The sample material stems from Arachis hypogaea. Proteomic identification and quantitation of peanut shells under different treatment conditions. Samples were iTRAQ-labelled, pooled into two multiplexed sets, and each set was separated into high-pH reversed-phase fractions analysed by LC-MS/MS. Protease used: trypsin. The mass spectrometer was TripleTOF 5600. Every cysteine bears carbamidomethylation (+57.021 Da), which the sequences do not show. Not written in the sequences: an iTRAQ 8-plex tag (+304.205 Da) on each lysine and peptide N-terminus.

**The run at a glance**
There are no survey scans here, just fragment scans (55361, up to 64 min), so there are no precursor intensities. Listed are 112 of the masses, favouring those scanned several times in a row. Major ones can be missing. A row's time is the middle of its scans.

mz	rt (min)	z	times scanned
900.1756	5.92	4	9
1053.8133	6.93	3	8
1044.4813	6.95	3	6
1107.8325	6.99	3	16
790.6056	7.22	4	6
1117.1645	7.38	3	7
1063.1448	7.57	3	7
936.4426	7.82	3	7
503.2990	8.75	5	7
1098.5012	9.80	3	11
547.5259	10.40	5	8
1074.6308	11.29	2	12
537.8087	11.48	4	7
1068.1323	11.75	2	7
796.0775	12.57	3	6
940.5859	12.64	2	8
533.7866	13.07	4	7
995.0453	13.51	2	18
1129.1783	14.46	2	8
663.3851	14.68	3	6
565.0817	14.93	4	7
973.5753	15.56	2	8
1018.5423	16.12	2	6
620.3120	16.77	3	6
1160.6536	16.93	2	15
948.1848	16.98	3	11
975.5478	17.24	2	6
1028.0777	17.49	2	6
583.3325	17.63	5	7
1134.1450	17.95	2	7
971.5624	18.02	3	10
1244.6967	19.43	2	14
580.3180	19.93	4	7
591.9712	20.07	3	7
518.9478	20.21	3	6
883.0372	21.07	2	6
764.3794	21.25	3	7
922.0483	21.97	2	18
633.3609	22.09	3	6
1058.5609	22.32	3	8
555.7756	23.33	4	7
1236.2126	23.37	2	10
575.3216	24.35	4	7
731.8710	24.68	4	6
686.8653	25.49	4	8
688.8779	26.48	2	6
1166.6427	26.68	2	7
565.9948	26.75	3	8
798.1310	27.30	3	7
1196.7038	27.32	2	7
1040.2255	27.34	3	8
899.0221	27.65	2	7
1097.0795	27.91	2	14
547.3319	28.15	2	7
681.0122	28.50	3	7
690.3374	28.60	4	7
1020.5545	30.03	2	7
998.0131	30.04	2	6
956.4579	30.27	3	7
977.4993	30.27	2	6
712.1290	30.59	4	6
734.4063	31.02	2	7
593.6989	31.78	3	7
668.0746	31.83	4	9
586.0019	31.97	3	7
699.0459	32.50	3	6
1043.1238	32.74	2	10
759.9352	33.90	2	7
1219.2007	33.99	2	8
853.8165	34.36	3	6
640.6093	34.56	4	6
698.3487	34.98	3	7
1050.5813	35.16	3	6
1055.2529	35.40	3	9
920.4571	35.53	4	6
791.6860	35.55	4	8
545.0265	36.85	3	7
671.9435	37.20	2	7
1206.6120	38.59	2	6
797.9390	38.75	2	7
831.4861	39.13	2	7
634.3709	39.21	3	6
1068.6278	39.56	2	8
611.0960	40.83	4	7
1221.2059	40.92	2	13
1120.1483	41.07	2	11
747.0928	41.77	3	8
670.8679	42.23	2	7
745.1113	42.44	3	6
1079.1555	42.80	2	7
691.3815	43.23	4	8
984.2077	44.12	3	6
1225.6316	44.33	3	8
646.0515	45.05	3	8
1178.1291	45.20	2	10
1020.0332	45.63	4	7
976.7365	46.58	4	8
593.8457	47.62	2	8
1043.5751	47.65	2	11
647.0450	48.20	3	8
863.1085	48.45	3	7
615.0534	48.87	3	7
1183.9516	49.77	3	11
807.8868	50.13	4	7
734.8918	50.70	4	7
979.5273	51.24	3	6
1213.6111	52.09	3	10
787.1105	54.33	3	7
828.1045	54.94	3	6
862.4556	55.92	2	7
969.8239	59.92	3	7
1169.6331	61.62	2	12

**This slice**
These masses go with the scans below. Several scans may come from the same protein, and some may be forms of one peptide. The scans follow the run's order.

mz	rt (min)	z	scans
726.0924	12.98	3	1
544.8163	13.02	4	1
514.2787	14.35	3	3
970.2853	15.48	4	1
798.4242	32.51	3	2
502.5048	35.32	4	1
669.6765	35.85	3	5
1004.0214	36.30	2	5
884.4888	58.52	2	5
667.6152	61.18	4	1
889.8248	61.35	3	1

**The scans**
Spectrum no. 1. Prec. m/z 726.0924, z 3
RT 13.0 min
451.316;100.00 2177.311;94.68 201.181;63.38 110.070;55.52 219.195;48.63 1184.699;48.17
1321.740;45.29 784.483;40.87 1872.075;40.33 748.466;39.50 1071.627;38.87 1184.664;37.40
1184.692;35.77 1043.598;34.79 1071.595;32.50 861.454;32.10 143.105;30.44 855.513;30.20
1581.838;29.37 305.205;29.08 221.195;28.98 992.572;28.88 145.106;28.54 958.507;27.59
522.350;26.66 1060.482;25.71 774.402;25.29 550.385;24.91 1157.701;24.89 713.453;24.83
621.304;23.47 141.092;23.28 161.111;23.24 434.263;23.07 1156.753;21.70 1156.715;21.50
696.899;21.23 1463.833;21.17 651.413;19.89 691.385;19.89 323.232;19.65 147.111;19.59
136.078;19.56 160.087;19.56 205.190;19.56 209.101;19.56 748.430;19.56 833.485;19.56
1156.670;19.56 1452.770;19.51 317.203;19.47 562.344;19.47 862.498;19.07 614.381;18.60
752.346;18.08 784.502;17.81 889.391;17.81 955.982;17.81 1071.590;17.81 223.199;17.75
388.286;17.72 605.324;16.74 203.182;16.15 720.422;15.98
ID: REEAAPLIHAAYVK, very high
Annotation: immonium H 110.07, immonium Y 136.08, y1 451.32, y2 550.39, b10^2 696.90, y3 713.45, precursor-17^3 720.42, y4 784.48, y5 855.51, b5 861.45, b6 958.51, y6 992.57, b7 1071.60, b8 1184.69, b9 1321.74, b11 1463.83

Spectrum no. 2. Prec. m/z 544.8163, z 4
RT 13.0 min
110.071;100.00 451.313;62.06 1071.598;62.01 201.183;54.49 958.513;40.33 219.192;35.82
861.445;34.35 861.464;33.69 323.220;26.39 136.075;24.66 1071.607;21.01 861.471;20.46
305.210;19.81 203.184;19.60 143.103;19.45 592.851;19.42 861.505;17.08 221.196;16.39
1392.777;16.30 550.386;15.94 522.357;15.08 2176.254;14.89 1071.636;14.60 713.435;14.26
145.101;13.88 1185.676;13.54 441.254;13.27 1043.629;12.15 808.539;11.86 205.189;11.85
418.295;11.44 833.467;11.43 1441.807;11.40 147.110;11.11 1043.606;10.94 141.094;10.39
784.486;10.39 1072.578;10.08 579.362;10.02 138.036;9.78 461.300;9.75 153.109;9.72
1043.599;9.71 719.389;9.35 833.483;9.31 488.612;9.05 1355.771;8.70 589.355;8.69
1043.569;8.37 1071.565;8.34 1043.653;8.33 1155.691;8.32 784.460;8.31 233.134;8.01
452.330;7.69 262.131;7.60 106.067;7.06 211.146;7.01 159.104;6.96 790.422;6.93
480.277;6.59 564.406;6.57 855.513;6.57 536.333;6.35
Same neutral mass as scan 1, at another charge and at about the same time. Recurring here: that scan's b5, b6, b7, y1, y2, y4 and y5.
ID: REEAAPLIHAAYVK, very high
Annotation: immonium H 110.07, immonium Y 136.08, tag ion 305.21, b9^3 441.25, y1 451.31, b11^3 488.61, y2 550.39, b8^2 592.85, b3 719.39, y4 784.49, b4 790.42, y5 855.51, b5 861.47, b6 958.51, a7 1043.61, b7 1071.61, b10 1392.78, precursor 2176.25

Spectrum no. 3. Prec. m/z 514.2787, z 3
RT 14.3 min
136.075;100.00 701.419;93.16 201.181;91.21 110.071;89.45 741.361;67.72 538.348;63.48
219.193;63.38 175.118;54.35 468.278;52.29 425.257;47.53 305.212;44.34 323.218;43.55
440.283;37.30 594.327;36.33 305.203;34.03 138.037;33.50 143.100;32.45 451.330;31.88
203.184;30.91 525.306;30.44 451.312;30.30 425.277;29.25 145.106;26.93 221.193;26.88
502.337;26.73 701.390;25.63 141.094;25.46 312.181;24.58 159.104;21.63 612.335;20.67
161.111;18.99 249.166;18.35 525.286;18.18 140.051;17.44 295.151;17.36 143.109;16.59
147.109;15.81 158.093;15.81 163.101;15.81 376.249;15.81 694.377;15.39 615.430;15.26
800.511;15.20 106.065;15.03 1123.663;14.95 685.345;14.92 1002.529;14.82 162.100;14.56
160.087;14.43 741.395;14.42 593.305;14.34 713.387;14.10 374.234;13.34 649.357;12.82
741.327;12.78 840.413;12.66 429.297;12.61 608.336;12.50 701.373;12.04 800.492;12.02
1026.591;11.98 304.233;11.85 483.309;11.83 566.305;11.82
ID: YGSEVYIIHR, very high
Annotation: immonium H 110.07, immonium Y 136.08, y1-17 158.09, y1 175.12, y2-17 295.15, y2 312.18, y3 425.26, a1 440.28, b1 468.28, b2 525.31, y4 538.35, b3-18 594.33, b3 612.34, y5 701.42, a4 713.39, b4 741.36, y6 800.49

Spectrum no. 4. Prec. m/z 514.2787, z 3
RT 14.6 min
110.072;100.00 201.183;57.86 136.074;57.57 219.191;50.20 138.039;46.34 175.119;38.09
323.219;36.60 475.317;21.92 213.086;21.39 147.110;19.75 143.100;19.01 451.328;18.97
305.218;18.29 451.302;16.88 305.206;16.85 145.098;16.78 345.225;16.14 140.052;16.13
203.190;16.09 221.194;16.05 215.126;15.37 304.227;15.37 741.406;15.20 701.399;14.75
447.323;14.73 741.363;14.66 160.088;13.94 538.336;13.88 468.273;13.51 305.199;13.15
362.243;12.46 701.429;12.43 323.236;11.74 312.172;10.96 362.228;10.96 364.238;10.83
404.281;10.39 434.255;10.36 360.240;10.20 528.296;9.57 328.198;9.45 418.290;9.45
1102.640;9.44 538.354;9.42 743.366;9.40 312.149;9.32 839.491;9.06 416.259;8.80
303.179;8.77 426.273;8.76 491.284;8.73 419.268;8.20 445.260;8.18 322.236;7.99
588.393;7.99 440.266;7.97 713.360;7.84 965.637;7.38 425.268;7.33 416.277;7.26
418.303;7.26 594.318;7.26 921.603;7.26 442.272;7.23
Same precursor as scan 3 and at about the same time. Shared peaks include that scan's b1, b4, y1, y3 and y4.
ID: YGSEVYIIHR, very high
Annotation: immonium H 110.07, immonium Y 136.07, y1 175.12, y2 312.17, y3 425.27, b1 468.27, y9-18^2 528.30, y4 538.35, b3-18 594.32, y5 701.40, b4 741.36

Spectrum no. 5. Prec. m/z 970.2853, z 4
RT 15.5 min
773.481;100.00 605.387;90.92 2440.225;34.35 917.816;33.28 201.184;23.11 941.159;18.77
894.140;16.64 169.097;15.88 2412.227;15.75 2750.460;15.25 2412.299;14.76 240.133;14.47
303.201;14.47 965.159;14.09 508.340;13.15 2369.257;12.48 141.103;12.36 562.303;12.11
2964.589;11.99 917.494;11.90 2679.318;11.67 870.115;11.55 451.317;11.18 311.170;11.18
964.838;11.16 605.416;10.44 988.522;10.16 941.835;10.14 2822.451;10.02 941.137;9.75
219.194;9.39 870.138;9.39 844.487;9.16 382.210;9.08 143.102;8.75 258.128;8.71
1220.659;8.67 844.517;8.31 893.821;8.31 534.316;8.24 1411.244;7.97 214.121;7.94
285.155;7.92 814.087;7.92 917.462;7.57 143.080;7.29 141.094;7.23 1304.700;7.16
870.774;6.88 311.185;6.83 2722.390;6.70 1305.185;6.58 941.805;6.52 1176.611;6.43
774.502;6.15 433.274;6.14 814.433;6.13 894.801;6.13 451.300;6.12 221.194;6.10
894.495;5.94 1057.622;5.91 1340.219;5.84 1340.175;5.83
ID: GAEPASRPTESLARPLESGSAAPAAAAAAAAPAPGK, high
Annotation: internal-PA-28 141.10, internal-AA 143.08, internal-PA 169.10, internal-AAP 240.13, internal-AAAA 285.16, y3^2 303.20, internal-AAPA 311.17, internal-PAAAA 382.21, b2 433.27, y1 451.32, y2 508.34, a3 534.32, b3 562.30, y3 605.39, y5 773.48, b22^3 814.09, y6 844.52, b24^3 870.12, b25^3 893.82, b26^3 917.49, b27^3 941.16, b28^3 964.84, b29^3 988.52, y9 1057.62, b21-17^2 1176.61, b22^2 1220.66, b24^2 1304.70, b25^2 1340.22, b27^2 1411.24, b21 2369.26, b22 2440.23, b26 2750.46

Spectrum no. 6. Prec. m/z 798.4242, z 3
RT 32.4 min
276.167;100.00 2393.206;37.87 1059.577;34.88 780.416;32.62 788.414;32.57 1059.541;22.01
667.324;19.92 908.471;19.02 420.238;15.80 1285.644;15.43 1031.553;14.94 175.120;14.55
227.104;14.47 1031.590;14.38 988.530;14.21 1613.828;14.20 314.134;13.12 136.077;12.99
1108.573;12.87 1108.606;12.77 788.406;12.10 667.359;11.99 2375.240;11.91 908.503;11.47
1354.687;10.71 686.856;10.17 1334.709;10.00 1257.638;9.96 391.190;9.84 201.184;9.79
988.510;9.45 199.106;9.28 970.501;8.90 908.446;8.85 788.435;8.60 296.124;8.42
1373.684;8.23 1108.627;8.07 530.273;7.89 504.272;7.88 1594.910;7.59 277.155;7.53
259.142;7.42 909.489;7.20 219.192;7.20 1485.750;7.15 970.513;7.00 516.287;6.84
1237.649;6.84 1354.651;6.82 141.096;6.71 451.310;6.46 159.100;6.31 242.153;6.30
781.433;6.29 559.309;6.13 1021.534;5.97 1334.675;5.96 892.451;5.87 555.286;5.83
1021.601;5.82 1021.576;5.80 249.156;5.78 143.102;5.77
ID: DRPDLSAPESLQLYLDTR, very high
Annotation: immonium Y 136.08, y1 175.12, internal-LY-28 249.16, y2-17 259.14, y2 276.17, internal-LY 277.16, internal-PES-18 296.12, internal-PES 314.13, y3 391.19, b1 420.24, y4 504.27, b2-17 559.31, b10^2 686.86, y6 780.42, b4 788.41, y7 908.47, b6-18 970.51, b6 988.53, y8 1021.58, b16^2 1059.54, b7 1059.58, y9 1108.61, y10 1237.65, b9 1285.64, y11 1334.71, b10-18 1354.69, b11 1485.75, b12 1613.83

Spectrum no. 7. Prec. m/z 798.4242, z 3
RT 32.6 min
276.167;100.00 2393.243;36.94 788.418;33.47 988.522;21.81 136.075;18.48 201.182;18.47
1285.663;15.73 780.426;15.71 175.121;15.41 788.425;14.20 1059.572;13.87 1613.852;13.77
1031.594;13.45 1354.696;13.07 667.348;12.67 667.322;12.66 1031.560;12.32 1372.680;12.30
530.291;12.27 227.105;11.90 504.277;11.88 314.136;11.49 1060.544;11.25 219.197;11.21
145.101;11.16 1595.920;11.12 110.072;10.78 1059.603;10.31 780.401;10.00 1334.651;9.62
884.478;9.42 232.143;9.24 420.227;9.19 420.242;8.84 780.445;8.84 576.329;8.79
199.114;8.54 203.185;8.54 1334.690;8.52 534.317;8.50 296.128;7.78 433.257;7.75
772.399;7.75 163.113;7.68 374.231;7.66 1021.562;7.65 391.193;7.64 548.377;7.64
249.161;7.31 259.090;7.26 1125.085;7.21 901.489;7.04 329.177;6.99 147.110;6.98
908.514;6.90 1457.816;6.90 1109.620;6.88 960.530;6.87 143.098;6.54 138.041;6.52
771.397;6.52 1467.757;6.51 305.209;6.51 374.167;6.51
Same precursor as scan 6 and at about the same time. Recurring here: that scan's b12, y1, y2, y3, y4, y6, y8 and y11.
ID: DRPDLSAPESLQLYLDTR, very high
Annotation: immonium Y 136.08, y1 175.12, y2 276.17, internal-PES 314.14, y3-17 374.17, y3 391.19, b1 420.24, y4 504.28, b7^2 530.29, y5 667.35, b4-17 771.40, y6 780.43, b4 788.42, b5-17 884.48, b5 901.49, b6 988.52, y8 1021.56, b7 1059.57, b9 1285.66, y11 1334.69, b10-18 1354.70, b10 1372.68, b11-18 1467.76, b12 1613.85, precursor 2393.24

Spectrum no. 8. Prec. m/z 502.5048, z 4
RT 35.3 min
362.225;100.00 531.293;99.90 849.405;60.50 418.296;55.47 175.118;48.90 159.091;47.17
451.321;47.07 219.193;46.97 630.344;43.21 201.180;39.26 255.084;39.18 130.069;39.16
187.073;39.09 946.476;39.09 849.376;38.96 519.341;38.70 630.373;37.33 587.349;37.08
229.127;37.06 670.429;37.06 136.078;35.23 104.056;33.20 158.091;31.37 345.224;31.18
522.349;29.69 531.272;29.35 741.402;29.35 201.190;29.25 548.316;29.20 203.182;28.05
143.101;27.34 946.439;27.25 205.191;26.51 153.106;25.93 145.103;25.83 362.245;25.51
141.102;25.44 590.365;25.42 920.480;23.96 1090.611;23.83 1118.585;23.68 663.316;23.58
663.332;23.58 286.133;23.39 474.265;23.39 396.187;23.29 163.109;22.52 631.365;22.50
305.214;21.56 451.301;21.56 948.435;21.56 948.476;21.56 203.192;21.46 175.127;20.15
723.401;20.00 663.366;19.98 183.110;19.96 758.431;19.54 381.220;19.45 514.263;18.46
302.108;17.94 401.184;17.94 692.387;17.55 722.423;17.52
ID: GWDEGVLGMQVGEVAR, very high
Annotation: immonium M 104.06, y1-17 158.09, immonium W 159.09, y1 175.12, y2-17 229.13, tag ion 305.21, y3 345.22, y4 474.27, y5-17 514.26, y5 531.29, b2 548.32, b3 663.33, y7-17 741.40, b5 849.41, a6 920.48, y9 946.48, b6 948.48, b8 1118.59

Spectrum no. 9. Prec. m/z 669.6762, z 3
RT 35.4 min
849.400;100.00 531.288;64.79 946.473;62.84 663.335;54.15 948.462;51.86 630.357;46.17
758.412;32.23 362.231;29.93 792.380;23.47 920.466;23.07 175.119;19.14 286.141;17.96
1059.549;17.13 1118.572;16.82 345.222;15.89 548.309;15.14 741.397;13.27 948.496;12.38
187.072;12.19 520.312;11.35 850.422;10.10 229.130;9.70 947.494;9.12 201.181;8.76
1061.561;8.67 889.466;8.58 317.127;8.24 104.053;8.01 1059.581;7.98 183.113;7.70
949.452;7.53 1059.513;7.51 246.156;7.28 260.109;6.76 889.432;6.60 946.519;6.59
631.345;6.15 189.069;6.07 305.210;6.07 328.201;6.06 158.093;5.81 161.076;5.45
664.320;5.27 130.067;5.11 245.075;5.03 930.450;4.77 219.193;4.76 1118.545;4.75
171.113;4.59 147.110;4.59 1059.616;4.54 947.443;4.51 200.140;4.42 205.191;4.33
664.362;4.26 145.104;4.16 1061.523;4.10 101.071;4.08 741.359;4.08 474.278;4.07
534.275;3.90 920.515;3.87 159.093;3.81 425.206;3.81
The same neutral mass as scan 8, at another charge and at about the same time. Recurring here: that scan's b3, b5, b6, b8, y1, y3, y5 and y9.
ID: GWDEGVLGMQVGEVAR, very high
Annotation: immonium Q 101.07, immonium M 104.05, y1-17 158.09, immonium W 159.09, internal-LG 171.11, y1 175.12, internal-EG 187.07, internal-GM 189.07, y2-17 229.13, internal-DE 245.08, y2 246.16, internal-EGV 286.14, tag ion 305.21, internal-GMQ 317.13, y3-17 328.20, y3 345.22, b1 362.23, a2 520.31, y5 531.29, b2 548.31, y6 630.36, b3 663.34, y7-17 741.40, y7 758.41, b4 792.38, b5 849.40, y8 889.47, b6-18 930.45, y9 946.47, b6 948.46, y10 1059.55, b7 1061.56, b8 1118.57

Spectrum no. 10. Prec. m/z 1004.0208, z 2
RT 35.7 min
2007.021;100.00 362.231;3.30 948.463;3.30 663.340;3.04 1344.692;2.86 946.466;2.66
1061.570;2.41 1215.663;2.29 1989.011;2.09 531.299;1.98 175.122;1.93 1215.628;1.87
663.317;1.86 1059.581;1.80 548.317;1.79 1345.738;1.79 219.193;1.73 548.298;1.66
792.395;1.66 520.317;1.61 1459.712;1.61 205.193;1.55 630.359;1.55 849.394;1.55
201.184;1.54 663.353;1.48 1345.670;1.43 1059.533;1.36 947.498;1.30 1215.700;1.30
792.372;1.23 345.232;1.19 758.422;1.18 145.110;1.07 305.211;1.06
The same neutral mass as scan 9, in a different charge state and at about the same time. Recurring here: that scan's b5, b6, b7, y1, y5, y6, y7 and y9.
ID: GWDEGVLGMQVGEVAR, very high
Annotation: y1 175.12, tag ion 305.21, b1 362.23, a2 520.32, y5 531.30, b2 548.32, y6 630.36, b3 663.34, y7 758.42, b4 792.37, b5 849.39, y9 946.47, b6 948.46, y10 1059.58, b7 1061.57, y12 1215.66, y13 1344.69, y14 1459.71, precursor 2007.02

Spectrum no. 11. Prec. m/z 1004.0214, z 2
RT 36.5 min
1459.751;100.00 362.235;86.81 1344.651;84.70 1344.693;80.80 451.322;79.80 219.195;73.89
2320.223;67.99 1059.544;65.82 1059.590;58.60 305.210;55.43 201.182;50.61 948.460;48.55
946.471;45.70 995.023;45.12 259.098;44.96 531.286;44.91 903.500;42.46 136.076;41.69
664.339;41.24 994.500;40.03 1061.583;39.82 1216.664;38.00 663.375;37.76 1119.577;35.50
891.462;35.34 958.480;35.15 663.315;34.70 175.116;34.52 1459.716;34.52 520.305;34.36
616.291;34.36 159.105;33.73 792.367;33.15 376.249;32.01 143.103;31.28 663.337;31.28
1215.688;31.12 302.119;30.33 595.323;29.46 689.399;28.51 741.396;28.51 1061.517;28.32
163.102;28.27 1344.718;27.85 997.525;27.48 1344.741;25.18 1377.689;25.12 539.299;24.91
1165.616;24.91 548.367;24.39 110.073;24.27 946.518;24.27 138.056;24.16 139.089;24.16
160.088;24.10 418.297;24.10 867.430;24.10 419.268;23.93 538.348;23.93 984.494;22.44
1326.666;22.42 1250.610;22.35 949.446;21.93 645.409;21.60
Same precursor as scan 10. The peaks in common include that scan's b3, b4, b6, y1, y5, y9, y13 and y14.
ID: GWDEGVLGMQVGEVAR, very high
Annotation: y1 175.12, tag ion 305.21, b1 362.24, a2 520.31, y5 531.29, b3 663.34, y13-17^2 664.34, y7-17 741.40, b4 792.37, y9 946.47, b6 948.46, precursor-18^2 995.02, y10 1059.54, y13-18 1326.67, y13 1344.69, b10 1377.69, y14 1459.72

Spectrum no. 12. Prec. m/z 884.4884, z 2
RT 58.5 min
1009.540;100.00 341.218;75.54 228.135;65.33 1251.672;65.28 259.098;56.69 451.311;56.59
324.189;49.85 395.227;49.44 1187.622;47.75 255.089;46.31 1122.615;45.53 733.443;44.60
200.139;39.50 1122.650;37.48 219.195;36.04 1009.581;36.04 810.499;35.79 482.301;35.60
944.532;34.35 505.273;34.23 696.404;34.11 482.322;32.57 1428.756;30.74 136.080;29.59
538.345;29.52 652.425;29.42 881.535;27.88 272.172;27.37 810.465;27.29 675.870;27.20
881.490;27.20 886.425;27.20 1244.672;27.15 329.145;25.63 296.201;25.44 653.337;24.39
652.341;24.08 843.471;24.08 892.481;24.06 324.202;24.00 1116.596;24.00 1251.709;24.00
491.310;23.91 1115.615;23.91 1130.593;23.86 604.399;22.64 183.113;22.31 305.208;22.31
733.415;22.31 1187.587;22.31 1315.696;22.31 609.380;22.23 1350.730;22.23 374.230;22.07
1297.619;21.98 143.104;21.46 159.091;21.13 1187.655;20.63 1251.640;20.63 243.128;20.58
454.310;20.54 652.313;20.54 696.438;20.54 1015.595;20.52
ID: SVLEFEIEVLSAQ, very high
Annotation: b2 491.31, b3 604.40, b4 733.44, b6 1009.54, b7 1122.65, b8 1251.67, b9 1350.73

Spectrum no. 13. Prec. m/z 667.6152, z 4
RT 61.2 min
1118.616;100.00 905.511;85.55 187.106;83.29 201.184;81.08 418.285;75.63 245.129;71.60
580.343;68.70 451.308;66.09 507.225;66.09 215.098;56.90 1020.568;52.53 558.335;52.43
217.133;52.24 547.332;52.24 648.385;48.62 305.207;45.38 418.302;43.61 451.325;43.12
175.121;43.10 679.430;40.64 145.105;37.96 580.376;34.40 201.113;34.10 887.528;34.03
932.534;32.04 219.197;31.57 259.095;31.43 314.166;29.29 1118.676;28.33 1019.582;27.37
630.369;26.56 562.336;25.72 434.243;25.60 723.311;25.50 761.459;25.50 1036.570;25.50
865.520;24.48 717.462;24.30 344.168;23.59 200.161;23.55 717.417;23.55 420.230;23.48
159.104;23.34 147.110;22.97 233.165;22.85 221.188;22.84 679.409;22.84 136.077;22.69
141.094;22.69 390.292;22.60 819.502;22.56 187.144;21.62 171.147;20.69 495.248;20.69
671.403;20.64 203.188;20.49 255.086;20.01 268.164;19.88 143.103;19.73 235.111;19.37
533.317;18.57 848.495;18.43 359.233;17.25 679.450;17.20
ID: IETLSGMIPFFDFSVVEK, very high
Annotation: a1 390.29, b1 418.30, y1 451.33, b2 547.33, y2-18 562.34, b3-18 630.37, b3 648.39, y3 679.43, b4 761.46, b5 848.50, y5 865.52, b6-18 887.53, b6 905.51, b7 1036.57

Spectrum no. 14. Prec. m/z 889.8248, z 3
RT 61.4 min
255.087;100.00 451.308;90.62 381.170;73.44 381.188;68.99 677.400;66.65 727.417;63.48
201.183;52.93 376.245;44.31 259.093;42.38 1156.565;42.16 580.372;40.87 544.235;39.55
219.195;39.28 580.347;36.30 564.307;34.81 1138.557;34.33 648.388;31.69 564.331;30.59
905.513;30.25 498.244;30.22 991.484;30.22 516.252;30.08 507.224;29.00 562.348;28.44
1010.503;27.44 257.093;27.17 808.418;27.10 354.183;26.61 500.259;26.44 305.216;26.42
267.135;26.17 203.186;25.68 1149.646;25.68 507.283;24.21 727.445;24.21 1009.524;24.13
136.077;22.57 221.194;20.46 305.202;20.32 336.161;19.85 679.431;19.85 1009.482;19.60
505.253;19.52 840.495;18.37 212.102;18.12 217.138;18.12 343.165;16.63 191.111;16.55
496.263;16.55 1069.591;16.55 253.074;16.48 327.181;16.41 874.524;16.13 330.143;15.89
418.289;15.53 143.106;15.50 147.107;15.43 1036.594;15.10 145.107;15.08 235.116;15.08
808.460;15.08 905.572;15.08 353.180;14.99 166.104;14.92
The same neutral mass as scan 13, at another charge and at about the same time. The peaks in common include that scan's b3, b6 and y3.
ID: IETLSGMIPFFDFSVVEK, high
Annotation: b1 418.29, y2-18 562.35, y7^2 564.31, y2 580.37, b3 648.39, y3 679.43, b6 905.51, b8 1149.65

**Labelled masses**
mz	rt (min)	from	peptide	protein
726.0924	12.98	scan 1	REEAAPLIHAAYVK	Eukaryotic translation initiation factor 3 subunit A (A0A444YMJ1)
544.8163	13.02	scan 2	REEAAPLIHAAYVK	Eukaryotic translation initiation factor 3 subunit A (A0A444YMJ1)
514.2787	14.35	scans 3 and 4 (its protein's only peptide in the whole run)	YGSEVYIIHR	Thioredoxin reductase (A0A444WV29) (rests on one peptide)
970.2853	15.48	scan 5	GAEPASRPTESLARPLESGSAAPAAAAAAAAPAPGK	Eukaryotic translation initiation factor 3 subunit A (A0A444YMJ1)
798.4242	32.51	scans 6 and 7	DRPDLSAPESLQLYLDTR	Eukaryotic translation initiation factor 3 subunit A (A0A444YMJ1)
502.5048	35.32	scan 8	GWDEGVLGMQVGEVAR	peptidylprolyl isomerase (A0A445BAK9)
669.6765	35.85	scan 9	GWDEGVLGMQVGEVAR	peptidylprolyl isomerase (A0A445BAK9)
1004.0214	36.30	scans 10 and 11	GWDEGVLGMQVGEVAR	peptidylprolyl isomerase (A0A445BAK9)
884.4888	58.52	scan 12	SVLEFEIEVLSAQ	peptidylprolyl isomerase (A0A445BAK9)
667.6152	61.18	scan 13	IETLSGMIPFFDFSVVEK	Eukaryotic translation initiation factor 3 subunit A (A0A444YMJ1)
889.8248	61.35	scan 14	IETLSGMIPFFDFSVVEK	Eukaryotic translation initiation factor 3 subunit A (A0A444YMJ1)

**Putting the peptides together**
- Scans 1, 2, 5, 6, 7, 13 and 14: 4 peptides of Eukaryotic translation initiation factor 3 subunit A (Ahy_B06g081995, A0A444YMJ1). These scans cover residues 217-234, 467-484, 697-710 and 863-898 of its 961 residues.
- Scans 8, 9, 10, 11 and 12: 2 peptides of peptidylprolyl isomerase (Ahy_A10g050846, A0A445BAK9). These scans cover residues 62-77 and 100-112 of its 112 residues.